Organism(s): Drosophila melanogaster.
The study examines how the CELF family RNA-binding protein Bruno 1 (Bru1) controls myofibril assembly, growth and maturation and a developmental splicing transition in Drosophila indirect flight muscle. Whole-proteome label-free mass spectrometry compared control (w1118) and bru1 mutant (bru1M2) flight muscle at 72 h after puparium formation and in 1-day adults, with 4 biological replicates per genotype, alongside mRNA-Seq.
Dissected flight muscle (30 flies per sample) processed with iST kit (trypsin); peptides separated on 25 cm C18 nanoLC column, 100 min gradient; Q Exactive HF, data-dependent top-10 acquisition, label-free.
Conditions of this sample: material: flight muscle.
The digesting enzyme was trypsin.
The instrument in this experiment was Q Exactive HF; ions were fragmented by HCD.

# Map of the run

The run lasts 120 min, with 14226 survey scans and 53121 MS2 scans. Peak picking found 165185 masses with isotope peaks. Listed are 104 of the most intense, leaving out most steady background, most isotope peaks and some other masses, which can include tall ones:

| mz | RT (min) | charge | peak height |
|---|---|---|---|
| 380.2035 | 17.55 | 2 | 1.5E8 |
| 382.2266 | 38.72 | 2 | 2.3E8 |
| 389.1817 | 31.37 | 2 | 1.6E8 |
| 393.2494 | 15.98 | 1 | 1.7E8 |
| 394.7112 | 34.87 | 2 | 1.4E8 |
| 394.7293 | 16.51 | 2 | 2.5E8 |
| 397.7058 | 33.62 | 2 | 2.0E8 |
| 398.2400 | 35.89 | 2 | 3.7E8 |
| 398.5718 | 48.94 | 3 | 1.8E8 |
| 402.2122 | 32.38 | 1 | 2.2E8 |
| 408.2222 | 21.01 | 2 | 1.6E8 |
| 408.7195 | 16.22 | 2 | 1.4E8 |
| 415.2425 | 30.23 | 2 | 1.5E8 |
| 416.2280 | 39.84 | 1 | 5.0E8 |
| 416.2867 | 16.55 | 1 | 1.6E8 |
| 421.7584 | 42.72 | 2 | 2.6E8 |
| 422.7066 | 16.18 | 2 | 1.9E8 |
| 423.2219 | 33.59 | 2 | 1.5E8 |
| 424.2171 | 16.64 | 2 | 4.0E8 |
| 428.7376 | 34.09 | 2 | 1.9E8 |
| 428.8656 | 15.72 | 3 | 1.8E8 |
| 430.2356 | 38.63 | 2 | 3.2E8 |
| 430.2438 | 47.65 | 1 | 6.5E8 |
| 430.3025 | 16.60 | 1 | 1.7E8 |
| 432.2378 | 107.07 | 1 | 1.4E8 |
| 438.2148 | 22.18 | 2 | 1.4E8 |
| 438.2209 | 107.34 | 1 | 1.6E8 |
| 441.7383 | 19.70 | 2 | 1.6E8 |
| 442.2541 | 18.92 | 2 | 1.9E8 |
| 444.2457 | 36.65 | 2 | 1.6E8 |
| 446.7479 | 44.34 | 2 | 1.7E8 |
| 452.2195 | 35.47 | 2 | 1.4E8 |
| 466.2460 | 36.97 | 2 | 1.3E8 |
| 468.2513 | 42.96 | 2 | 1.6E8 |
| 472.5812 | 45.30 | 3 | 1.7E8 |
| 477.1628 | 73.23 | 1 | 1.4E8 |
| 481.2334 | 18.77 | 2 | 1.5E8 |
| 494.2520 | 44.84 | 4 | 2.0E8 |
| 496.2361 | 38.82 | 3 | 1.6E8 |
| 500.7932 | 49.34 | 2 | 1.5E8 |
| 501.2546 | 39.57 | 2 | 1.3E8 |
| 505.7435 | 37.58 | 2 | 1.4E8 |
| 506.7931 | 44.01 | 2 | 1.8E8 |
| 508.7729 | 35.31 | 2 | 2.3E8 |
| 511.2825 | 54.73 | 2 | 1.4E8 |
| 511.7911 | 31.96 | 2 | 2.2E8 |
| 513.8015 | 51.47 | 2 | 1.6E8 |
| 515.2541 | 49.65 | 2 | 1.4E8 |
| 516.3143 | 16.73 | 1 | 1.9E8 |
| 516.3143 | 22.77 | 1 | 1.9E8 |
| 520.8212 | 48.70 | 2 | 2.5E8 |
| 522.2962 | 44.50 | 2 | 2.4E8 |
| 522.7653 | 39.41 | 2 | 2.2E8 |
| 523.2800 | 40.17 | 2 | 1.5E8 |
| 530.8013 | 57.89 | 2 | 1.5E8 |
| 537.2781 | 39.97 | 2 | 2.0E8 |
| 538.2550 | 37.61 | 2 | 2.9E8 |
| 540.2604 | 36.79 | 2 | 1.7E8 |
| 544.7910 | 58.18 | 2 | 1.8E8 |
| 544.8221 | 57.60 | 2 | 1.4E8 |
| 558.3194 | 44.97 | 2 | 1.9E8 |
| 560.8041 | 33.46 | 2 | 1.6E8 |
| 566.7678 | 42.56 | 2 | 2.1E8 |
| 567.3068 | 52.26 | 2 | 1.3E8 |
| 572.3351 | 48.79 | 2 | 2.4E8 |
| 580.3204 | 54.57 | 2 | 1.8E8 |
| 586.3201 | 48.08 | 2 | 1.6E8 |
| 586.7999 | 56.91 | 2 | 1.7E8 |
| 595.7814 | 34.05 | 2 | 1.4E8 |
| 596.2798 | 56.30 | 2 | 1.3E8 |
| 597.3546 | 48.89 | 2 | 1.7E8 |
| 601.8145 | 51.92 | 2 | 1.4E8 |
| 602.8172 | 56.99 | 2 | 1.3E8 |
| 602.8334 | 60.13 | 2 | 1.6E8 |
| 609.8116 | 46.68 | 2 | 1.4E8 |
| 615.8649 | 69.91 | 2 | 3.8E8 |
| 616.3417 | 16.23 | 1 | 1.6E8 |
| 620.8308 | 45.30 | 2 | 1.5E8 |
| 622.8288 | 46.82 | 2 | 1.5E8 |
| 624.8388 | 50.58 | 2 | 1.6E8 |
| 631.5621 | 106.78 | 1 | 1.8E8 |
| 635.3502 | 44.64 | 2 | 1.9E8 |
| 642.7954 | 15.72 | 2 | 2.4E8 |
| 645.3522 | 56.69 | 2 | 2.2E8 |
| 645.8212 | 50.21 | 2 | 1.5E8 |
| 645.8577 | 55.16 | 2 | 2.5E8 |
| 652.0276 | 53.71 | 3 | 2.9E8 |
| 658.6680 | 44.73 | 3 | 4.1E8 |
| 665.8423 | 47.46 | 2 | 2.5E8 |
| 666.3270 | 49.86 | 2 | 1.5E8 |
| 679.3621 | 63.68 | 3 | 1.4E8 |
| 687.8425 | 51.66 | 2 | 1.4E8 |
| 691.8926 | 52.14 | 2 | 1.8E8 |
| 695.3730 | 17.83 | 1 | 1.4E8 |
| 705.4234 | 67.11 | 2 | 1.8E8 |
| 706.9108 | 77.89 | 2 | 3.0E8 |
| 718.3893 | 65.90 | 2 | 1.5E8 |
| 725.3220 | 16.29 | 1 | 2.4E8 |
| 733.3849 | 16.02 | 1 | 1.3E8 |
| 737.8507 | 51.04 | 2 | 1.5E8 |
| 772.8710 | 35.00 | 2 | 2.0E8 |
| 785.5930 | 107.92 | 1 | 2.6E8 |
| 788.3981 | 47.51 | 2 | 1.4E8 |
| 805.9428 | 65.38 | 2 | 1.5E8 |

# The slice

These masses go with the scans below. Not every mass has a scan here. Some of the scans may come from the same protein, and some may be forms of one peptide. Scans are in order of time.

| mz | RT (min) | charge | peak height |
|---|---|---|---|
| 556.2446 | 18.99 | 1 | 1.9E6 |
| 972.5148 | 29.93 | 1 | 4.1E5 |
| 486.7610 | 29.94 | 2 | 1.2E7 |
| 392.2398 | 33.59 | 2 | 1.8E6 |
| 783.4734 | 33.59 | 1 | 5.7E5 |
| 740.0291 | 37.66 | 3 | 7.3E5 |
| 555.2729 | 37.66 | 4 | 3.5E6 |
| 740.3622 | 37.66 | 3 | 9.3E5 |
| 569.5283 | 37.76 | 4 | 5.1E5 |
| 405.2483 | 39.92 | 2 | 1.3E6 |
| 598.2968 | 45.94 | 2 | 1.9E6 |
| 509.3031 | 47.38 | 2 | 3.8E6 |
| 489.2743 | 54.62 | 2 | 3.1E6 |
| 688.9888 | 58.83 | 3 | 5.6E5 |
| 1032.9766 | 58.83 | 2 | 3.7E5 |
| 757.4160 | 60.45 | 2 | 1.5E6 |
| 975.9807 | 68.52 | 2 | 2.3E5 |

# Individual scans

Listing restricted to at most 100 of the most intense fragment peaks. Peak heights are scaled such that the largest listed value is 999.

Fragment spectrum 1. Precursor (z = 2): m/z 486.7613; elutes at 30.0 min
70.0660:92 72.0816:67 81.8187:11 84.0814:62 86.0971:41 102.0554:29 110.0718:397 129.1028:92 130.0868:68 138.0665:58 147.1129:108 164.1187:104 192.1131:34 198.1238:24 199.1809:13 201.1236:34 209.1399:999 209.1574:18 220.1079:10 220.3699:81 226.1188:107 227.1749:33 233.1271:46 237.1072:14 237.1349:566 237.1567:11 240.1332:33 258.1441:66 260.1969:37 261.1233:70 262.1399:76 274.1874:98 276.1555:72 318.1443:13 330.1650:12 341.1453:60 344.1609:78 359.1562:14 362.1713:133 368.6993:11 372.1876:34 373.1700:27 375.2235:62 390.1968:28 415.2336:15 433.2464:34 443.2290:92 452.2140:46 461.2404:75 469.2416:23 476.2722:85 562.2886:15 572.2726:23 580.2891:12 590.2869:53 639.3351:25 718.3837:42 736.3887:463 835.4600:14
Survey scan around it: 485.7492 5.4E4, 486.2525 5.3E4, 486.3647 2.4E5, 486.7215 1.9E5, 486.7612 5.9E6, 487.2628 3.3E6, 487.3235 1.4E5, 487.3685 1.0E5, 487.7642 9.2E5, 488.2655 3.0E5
Proposed sequence: HVPYTVEK 99%
Fragment matches:
147.1129: y1
276.1555: y2
375.2235: y3
476.2722: y4
639.3351: y5
736.3887: y6
368.6993: y6 2+
835.4600: y7
237.1349: b2
129.1028: y1-H2O
130.0868: y1-NH3
258.1441: y2-H2O
718.3837: y6-H2O
580.2891: b5-H2O
209.1399: a2
201.1236: TV internal
233.1271: PY-CO internal
261.1233: PY internal
330.1650: TVE internal
344.1609: PYT-H2O internal
362.1713: PYT internal
461.2404: VPYT internal
590.2869: PYTVE internal
70.0660: Imm-P
72.0816: Imm-V
84.0814: Imm-K-NH3
102.0554: Imm-E
110.0718: Imm-H

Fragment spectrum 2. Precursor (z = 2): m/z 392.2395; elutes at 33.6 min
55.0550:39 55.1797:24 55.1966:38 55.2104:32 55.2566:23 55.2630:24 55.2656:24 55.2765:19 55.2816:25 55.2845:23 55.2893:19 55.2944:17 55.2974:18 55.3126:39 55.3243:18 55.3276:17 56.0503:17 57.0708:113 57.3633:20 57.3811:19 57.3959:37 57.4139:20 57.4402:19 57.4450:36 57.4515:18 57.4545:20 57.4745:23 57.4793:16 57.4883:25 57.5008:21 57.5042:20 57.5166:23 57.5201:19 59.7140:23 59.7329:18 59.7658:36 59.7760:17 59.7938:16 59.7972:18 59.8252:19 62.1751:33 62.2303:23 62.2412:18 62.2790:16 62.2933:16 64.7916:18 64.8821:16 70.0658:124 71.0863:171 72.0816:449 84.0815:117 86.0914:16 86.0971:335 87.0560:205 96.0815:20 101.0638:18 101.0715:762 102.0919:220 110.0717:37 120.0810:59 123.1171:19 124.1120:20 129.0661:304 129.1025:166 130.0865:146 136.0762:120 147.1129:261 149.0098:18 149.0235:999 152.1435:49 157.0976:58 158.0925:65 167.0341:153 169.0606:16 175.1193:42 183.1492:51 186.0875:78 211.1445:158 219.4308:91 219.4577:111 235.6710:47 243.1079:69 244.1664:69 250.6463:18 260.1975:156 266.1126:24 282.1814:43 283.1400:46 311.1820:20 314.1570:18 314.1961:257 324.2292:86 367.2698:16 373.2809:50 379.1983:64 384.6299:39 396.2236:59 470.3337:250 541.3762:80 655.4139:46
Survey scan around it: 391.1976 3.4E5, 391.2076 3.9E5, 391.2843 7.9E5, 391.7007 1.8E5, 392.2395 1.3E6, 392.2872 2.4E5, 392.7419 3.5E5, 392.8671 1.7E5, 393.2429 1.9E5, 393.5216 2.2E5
Proposed sequence: GANAPLIK 99%
Fragment matches:
147.1129: y1
260.1975: y2
373.2809: y3
470.3337: y4
235.6710: y4 2+
541.3762: y5
655.4139: y6
129.0661: b2
243.1079: b3
129.1025: y1-H2O
130.0865: y1-NH3
101.0715: a2
282.1814: APL internal
283.1400: NAP internal
324.2292: PLI internal
396.2236: NAPL internal
70.0658: Imm-P
84.0815: Imm-K-NH3
86.0971: Imm-L/I
87.0560: Imm-N

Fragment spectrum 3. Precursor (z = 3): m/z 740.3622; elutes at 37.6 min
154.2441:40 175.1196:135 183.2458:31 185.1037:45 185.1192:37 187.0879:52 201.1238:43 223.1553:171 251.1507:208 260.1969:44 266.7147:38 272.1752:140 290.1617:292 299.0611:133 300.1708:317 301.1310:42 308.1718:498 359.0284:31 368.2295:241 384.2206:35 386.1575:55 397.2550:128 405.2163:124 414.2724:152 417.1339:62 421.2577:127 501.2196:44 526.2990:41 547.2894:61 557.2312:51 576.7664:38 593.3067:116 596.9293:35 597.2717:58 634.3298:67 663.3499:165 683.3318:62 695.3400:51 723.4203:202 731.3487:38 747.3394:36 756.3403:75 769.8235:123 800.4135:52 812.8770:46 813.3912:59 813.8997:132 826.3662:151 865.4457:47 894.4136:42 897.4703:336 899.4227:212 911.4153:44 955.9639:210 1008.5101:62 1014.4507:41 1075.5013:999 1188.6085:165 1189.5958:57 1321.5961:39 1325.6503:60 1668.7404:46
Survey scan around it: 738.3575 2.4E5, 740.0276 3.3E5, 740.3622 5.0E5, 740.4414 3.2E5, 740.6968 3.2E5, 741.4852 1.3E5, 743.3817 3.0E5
Proposed sequence: GLHLGDYHHYQPHHEHIK via the M+1 peak 99%
Fragment matches:
260.1969: y2
397.2550: y3
526.2990: y4
663.3499: y5
800.4135: y6
897.4703: y7
1188.6085: y9
1325.6503: y10
813.3912: y12 2+
899.4227: y14 2+
955.9639: y15 2+
683.3318: y16 3+
308.1718: b3
421.2577: b4
593.3067: b6
597.2717: b10 2+
1321.5961: b11
911.4153: b15 2+
1008.5101: y8-NH3
290.1617: b3-H2O
501.2196: PHHE internal
813.8997: y12 2+ iso1

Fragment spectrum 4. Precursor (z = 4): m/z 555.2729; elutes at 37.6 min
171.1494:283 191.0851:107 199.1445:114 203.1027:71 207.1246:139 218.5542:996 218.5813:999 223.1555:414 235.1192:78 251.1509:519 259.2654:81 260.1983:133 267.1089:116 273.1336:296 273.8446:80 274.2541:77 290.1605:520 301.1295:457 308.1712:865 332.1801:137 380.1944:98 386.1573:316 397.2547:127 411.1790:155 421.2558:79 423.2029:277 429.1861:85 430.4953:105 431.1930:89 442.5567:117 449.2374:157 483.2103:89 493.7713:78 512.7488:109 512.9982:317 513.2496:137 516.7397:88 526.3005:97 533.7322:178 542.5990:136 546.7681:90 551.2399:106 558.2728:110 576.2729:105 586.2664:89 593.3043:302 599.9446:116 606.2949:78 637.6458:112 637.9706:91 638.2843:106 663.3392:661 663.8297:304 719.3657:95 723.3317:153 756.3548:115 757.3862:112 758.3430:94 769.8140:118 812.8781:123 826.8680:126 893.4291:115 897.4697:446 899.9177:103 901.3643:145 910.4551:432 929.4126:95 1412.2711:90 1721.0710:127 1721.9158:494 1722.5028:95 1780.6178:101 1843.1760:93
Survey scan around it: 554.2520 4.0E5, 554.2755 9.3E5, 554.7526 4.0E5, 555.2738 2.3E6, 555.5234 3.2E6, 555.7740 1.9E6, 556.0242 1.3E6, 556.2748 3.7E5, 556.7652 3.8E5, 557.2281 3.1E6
Proposed sequence: GLHLGDYHHYQPHHEHIK 99%
Fragment matches:
260.1983: y2
397.2547: y3
526.3005: y4
332.1801: y5 2+
897.4697: y7
449.2374: y7 2+
663.3392: y10 2+
442.5567: y10 3+
542.5990: y12 3+
599.9446: y14 3+
637.6458: y15 3+
512.7488: y16 4+
308.1712: b3
421.2558: b4
593.3043: b6
756.3548: b7
893.4291: b8
723.3317: y11-NH3 2+
290.1605: b3-H2O
380.1944: EHI internal
429.1861: HYQ internal
638.2843: PHHEH internal

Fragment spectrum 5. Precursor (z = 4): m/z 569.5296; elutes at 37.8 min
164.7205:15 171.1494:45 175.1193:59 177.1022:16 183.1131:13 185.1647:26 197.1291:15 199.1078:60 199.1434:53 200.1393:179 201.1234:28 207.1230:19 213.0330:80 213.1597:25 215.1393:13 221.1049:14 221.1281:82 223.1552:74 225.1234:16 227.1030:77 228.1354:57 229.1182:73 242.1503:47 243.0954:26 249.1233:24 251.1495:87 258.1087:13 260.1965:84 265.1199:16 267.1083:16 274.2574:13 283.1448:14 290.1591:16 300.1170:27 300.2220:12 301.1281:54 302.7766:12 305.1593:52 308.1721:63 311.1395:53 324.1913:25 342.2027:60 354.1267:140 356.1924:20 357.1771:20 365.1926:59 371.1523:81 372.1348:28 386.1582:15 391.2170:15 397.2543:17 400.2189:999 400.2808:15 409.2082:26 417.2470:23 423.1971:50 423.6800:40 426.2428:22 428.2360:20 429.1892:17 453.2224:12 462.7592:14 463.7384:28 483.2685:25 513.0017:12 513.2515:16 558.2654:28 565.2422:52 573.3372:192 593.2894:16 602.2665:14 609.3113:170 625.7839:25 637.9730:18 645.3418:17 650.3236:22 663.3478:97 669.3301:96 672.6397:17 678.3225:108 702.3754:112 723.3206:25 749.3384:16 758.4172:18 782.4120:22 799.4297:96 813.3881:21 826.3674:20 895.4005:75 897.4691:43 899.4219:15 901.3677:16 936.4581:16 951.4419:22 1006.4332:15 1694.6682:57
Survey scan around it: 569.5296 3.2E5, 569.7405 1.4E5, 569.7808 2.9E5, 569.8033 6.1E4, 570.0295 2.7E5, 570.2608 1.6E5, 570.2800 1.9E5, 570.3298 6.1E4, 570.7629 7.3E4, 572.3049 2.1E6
Proposed sequence: [Carbamidomethyl]-GLHLGDYHHYQPHHEHIK 25%; GLH[Carbamidomethyl]LGDYHHYQPHHEHIK 10%
The doubt is over which residue is modified.
Fragment matches (top candidate):
260.1965: y2
397.2543: y3
663.3478: y5
897.4691: y7
899.4219: y14 2+
228.1354: b2
365.1926: b3
650.3236: b6
813.3881: b7
625.7839: b10 2+
672.6397: b16 3+
645.3418: y5-H2O
782.4120: y6-H2O
200.1393: a2

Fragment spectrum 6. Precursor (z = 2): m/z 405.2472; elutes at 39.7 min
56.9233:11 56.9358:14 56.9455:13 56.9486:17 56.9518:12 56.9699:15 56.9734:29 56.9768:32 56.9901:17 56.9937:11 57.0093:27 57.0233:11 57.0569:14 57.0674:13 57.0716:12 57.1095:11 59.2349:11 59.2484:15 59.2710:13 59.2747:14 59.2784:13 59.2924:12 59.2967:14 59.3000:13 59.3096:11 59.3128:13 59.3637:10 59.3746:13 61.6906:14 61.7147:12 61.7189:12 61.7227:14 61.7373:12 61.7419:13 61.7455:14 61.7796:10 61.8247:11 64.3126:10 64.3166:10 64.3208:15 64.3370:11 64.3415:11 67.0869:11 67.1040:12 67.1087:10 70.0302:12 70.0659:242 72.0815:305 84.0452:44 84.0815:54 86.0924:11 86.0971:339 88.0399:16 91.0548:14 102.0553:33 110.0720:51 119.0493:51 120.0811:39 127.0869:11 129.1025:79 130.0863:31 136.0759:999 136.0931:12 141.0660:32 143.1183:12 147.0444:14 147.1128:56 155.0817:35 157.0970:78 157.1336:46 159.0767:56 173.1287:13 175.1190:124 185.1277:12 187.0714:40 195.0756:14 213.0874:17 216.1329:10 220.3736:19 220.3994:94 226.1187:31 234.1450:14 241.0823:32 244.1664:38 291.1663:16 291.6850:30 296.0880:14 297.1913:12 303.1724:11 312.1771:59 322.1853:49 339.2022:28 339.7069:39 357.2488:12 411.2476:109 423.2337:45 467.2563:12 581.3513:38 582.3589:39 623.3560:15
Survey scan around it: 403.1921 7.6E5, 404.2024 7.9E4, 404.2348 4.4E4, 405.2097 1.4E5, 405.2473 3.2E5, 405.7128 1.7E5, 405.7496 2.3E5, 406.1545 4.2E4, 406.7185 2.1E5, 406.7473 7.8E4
Proposed sequence: VGAPQLPK 95%
Fragment matches:
147.1128: y1
244.1664: y2
357.2488: y3
582.3589: y5
291.6850: y5 2+
157.0970: b2
130.0863: y1-NH3
129.1025: a2
226.1187: GAP internal
339.2022: PQL internal
70.0659: Imm-P
72.0815: Imm-V
84.0452: Imm-Q-NH3
84.0815: Imm-K-NH3
86.0971: Imm-L/I

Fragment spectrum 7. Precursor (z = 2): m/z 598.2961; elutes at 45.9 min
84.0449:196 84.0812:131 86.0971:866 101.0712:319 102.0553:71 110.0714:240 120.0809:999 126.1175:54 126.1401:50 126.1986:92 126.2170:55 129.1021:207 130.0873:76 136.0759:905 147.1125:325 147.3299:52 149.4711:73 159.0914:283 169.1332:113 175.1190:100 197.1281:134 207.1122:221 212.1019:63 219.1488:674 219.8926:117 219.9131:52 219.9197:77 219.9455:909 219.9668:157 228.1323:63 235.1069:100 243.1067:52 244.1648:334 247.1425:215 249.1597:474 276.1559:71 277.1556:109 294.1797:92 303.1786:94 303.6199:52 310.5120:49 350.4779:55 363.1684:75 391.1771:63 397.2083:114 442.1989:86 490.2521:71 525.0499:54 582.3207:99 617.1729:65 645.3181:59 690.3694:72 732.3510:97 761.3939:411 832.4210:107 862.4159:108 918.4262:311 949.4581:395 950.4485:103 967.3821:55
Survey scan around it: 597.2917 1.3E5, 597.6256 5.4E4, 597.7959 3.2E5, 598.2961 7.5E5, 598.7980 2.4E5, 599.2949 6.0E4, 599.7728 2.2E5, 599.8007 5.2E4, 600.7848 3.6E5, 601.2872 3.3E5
Proposed sequence: VFSGDSIVDEK 99%
Fragment matches:
147.1125: y1
276.1559: y2
391.1771: y3
490.2521: y4
690.3694: y6
862.4159: y8
949.4581: y9
247.1425: b2
129.1021: y1-H2O
130.0873: y1-NH3
219.1488: a2
84.0449: Imm-E-H2O
84.0812: Imm-K-NH3
86.0971: Imm-L/I
102.0553: Imm-E
120.0809: Imm-F

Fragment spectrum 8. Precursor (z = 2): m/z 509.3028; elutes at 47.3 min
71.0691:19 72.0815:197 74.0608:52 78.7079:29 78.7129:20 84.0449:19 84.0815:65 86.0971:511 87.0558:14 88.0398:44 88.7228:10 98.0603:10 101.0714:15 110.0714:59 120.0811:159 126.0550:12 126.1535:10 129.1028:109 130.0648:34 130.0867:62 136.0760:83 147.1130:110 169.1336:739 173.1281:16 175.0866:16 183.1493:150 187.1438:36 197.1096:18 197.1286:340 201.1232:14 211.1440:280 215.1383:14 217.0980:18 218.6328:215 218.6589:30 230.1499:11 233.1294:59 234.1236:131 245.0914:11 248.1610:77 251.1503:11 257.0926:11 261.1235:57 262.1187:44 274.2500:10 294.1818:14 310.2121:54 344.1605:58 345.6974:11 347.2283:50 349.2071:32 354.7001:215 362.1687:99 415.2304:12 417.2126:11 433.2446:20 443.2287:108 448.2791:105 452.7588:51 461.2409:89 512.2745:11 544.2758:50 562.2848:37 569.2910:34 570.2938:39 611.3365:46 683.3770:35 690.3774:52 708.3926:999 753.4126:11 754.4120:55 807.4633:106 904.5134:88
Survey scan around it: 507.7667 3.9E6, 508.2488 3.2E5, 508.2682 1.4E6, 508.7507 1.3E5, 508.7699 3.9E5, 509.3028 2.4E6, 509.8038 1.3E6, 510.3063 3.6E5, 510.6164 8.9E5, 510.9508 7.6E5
Proposed sequence: IPVPYTVTK 99%
Fragment matches:
147.1130: y1
248.1610: y2
347.2283: y3
448.2791: y4
611.3365: y5
708.3926: y6
354.7001: y6 2+
807.4633: y7
904.5134: y8
452.7588: y8 2+
211.1440: b2
310.2121: b3
129.1028: y1-H2O
130.0867: y1-NH3
230.1499: y2-H2O
690.3774: y6-H2O
345.6974: y6-H2O 2+
183.1493: a2
169.1336: PV-CO internal
173.1281: TV-CO internal
197.1286: PV internal
201.1232: TV internal
233.1294: PY-CO internal
261.1235: PY internal
294.1818: PVP internal
344.1605: PYT-H2O internal
362.1687: PYT internal
461.2409: VPYT internal
562.2848: PYTVT internal
72.0815: Imm-V
74.0608: Imm-T
84.0815: Imm-K-NH3
86.0971: Imm-L/I
136.0760: Imm-Y

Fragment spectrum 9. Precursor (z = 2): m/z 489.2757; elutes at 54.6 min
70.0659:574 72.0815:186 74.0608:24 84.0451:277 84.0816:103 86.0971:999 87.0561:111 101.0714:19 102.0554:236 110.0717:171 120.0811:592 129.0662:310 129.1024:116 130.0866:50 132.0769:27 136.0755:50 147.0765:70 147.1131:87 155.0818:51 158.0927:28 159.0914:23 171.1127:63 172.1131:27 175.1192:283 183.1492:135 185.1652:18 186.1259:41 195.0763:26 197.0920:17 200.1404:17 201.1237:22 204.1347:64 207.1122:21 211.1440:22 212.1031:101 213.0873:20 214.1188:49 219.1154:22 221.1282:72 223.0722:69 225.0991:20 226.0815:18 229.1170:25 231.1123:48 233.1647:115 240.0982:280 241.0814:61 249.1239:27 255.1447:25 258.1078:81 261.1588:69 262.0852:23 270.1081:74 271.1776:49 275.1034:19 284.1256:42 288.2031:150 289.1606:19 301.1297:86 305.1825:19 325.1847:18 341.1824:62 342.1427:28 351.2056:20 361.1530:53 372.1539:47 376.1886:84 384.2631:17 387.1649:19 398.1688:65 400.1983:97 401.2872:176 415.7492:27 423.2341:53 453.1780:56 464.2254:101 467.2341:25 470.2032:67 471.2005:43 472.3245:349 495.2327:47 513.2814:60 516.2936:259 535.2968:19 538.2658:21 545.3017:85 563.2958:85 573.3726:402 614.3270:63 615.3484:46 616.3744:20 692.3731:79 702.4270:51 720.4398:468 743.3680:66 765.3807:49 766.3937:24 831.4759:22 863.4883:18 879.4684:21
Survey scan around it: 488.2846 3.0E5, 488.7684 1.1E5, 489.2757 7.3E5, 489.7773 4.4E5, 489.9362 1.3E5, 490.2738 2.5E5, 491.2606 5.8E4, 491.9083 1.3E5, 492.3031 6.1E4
Proposed sequence: EQFTALLR 99%
Fragment matches:
175.1192: y1
288.2031: y2
401.2872: y3
472.3245: y4
573.3726: y5
720.4398: y6
258.1078: b2
158.0927: y1-NH3
271.1776: y2-NH3
384.2631: y3-NH3
702.4270: y6-H2O
831.4759: y7-NH3
415.7492: y7-H2O 2+
240.0982: b2-H2O
241.0814: b2-NH3
387.1649: b3-H2O
102.0554: a1
221.1282: FT-CO internal
231.1123: FT-H2O internal
249.1239: FT internal
74.0608: Imm-T
84.0451: Imm-E-H2O
86.0971: Imm-L/I
101.0714: Imm-Q
120.0811: Imm-F

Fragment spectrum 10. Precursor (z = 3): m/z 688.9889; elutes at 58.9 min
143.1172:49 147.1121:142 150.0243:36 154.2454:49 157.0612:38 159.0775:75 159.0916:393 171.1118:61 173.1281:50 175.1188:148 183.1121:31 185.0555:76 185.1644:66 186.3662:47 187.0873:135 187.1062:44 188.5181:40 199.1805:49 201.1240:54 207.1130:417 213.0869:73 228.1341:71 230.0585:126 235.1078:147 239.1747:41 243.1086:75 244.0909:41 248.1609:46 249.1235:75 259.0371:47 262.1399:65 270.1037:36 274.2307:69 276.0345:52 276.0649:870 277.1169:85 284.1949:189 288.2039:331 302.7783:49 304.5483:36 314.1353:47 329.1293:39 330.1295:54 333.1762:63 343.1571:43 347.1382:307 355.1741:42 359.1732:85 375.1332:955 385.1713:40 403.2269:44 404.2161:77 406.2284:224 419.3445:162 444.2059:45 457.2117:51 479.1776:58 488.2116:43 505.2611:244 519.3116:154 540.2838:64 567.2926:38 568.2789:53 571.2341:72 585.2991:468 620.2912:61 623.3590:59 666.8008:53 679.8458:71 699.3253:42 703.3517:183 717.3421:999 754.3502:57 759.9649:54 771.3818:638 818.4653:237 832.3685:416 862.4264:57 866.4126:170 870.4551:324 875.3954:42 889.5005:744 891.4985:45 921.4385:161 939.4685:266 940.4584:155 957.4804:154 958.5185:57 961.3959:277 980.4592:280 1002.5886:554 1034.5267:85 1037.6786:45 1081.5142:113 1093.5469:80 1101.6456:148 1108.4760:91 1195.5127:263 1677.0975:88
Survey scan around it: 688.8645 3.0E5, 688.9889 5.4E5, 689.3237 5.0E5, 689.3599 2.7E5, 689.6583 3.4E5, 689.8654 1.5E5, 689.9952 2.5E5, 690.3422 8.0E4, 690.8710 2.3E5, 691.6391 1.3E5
Proposed sequence: KGDNGIWVSFEDPDTAADK 99%
Fragment matches:
147.1121: y1
262.1399: y2
333.1762: y3
404.2161: y4
505.2611: y5
620.2912: y6
717.3421: y7
359.1732: y7 2+
832.3685: y8
961.3959: y9
1108.4760: y10
1195.5127: y11
585.2991: b6
771.3818: b7
870.4551: b8
957.4804: b9
699.3253: y7-H2O
567.2926: b6-H2O
568.2789: b6-NH3
754.3502: b7-NH3
939.4685: b9-H2O
940.4584: b9-NH3
314.1353: PDT internal
385.1713: PDTA internal
479.1776: SFED internal
571.2341: PDTAAD internal
159.0916: Imm-W
Probable co-eluting peptide: C[Carbamidomethyl]DVIAEGIISATK, charge 2, m/z 688.86; its peaks: y2 248.1609, b2 276.0649, b3 375.1332, y4 406.2284, y5 519.3116, y8 818.4653, y9 889.5005, y10 1002.5886, y11 1101.6456

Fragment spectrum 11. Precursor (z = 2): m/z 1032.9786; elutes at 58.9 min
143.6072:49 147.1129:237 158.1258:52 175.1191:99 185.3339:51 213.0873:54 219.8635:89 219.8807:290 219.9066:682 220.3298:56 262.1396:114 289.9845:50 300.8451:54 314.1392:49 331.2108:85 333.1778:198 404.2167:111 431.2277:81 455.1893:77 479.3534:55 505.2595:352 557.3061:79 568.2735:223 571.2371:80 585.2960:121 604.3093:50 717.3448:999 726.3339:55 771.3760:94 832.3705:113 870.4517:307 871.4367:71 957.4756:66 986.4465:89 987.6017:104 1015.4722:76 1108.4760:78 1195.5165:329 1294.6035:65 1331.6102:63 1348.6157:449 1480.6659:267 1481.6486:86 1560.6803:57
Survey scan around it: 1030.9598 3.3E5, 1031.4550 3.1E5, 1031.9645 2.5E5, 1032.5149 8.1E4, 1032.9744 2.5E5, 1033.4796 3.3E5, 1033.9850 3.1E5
Same neutral mass as scan 10, at another charge and at about the same time. Recurring here: scan 10's y2, y3, y4, y5, y7, y8, y10 and y11.
Proposed sequence: KGDNGIWVSFEDPDTAADK 99%
Fragment matches:
147.1129: y1
262.1396: y2
333.1778: y3
404.2167: y4
505.2595: y5
717.3448: y7
832.3705: y8
1108.4760: y10
1195.5165: y11
1294.6035: y12
1480.6659: y13
585.2960: b6
771.3760: b7
870.4517: b8
957.4756: b9
1348.6157: b12
1560.6803: b14
455.1893: b5-NH3
568.2735: b6-NH3
1331.6102: b12-NH3
158.1258: a2
557.3061: a6
213.0873: DP internal
571.2371: PDTAAD internal

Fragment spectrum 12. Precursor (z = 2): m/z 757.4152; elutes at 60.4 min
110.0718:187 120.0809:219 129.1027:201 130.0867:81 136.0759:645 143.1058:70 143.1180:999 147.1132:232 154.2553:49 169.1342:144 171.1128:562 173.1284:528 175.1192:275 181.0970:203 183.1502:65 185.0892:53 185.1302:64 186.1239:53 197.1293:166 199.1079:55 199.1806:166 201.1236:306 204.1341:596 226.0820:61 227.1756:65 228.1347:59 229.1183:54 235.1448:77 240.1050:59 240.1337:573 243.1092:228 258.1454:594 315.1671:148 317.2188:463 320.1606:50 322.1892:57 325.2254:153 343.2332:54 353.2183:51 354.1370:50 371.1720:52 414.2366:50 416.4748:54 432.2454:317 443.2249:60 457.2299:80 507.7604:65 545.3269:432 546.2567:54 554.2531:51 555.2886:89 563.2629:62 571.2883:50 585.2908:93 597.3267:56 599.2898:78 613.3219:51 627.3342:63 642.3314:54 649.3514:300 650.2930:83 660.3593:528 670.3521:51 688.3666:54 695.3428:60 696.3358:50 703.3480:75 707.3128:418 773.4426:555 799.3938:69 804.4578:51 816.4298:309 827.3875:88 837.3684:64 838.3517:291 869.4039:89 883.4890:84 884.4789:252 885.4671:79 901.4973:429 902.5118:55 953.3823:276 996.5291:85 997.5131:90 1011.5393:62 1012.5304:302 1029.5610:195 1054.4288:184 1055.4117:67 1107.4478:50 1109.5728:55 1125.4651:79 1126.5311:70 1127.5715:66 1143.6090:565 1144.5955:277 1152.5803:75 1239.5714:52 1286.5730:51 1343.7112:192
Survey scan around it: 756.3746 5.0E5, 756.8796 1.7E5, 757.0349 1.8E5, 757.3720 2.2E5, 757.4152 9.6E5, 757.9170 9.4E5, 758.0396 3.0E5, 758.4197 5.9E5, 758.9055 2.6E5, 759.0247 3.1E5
Proposed sequence: AVSLNQQLDLDLGK 99%
Fragment matches:
147.1132: y1
204.1341: y2
317.2188: y3
432.2454: y4
545.3269: y5
660.3593: y6
773.4426: y7
901.4973: y8
1029.5610: y9
1143.6090: y10
1343.7112: y12
171.1128: b2
258.1454: b3
613.3219: b6
129.1027: y1-H2O
130.0867: y1-NH3
186.1239: y2-H2O
414.2366: y4-H2O
883.4890: y8-H2O
884.4789: y8-NH3
1011.5393: y9-H2O
1012.5304: y9-NH3
240.1337: b3-H2O
353.2183: b4-H2O
143.1180: a2
173.1284: SL-CO internal
201.1236: SL internal
228.1347: LN internal
229.1183: LD internal
243.1092: NQ internal
315.1671: SLN internal
443.2249: SLNQ internal
457.2299: LDLD internal

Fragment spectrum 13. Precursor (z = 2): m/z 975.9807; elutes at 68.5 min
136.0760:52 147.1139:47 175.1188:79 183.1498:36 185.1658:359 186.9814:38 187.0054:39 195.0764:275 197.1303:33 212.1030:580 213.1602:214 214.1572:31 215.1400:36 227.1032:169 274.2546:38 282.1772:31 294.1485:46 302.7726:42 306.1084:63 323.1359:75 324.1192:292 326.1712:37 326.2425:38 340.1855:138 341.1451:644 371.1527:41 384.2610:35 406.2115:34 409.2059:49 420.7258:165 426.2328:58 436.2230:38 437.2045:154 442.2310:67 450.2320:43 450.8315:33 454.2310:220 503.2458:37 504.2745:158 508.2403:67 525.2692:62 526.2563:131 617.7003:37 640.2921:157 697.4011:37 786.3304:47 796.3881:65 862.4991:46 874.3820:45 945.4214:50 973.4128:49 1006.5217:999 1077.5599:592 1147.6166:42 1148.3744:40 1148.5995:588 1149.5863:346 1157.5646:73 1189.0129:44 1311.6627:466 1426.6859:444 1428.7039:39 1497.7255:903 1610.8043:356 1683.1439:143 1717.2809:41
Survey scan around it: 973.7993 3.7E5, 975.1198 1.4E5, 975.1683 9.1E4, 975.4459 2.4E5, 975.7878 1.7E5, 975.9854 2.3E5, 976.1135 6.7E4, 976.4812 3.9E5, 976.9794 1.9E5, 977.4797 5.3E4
Proposed sequence: none found

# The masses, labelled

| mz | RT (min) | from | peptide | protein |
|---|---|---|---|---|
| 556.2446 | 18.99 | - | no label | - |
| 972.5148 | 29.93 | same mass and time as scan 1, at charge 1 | HVPYTVEK | Vajk4 |
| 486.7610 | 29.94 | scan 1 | HVPYTVEK | Vajk4 |
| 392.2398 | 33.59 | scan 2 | GANAPLIK | Idgf6 |
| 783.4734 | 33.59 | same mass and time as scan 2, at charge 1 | GANAPLIK | Idgf6 |
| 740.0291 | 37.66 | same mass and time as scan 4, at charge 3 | GLHLGDYHHYQPHHEHIK | Vajk4 |
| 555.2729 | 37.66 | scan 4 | GLHLGDYHHYQPHHEHIK | Vajk4 |
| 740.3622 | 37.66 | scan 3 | GLHLGDYHHYQPHHEHIK via the M+1 peak | Vajk4 |
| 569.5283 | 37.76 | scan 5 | [Carbamidomethyl]-GLHLGDYHHYQPHHEHIK (only a guess) | Vajk4, if the peptide is right |
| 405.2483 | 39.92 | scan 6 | VGAPQLPK | Idgf6 |
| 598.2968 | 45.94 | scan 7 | VFSGDSIVDEK | Idgf6 |
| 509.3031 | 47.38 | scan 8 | IPVPYTVTK | Vajk4 |
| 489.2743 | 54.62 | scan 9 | EQFTALLR | Idgf6 |
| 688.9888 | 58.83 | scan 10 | KGDNGIWVSFEDPDTAADK | Idgf6 |
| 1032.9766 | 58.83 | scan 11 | KGDNGIWVSFEDPDTAADK | Idgf6 |
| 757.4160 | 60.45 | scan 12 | AVSLNQQLDLDLGK | Idgf6 |
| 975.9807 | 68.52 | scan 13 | no label | - |

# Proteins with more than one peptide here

- Scans 1, 3, 4 and 8: 3 peptides of LD27203p (Vajk4, Q7K0W4). These scans cover residues 38-55 and 63-79 of its 328 residues. Scan 5 may belong here too.
- Scans 2, 6, 7, 9, 10, 11 and 12: 6 peptides of Imaginal disk growth factor 6 (Idgf6, Q23997). These scans cover residues 21-28, 77-90, 188-198, 204-211, 365-372 and 391-409 of its 452 residues.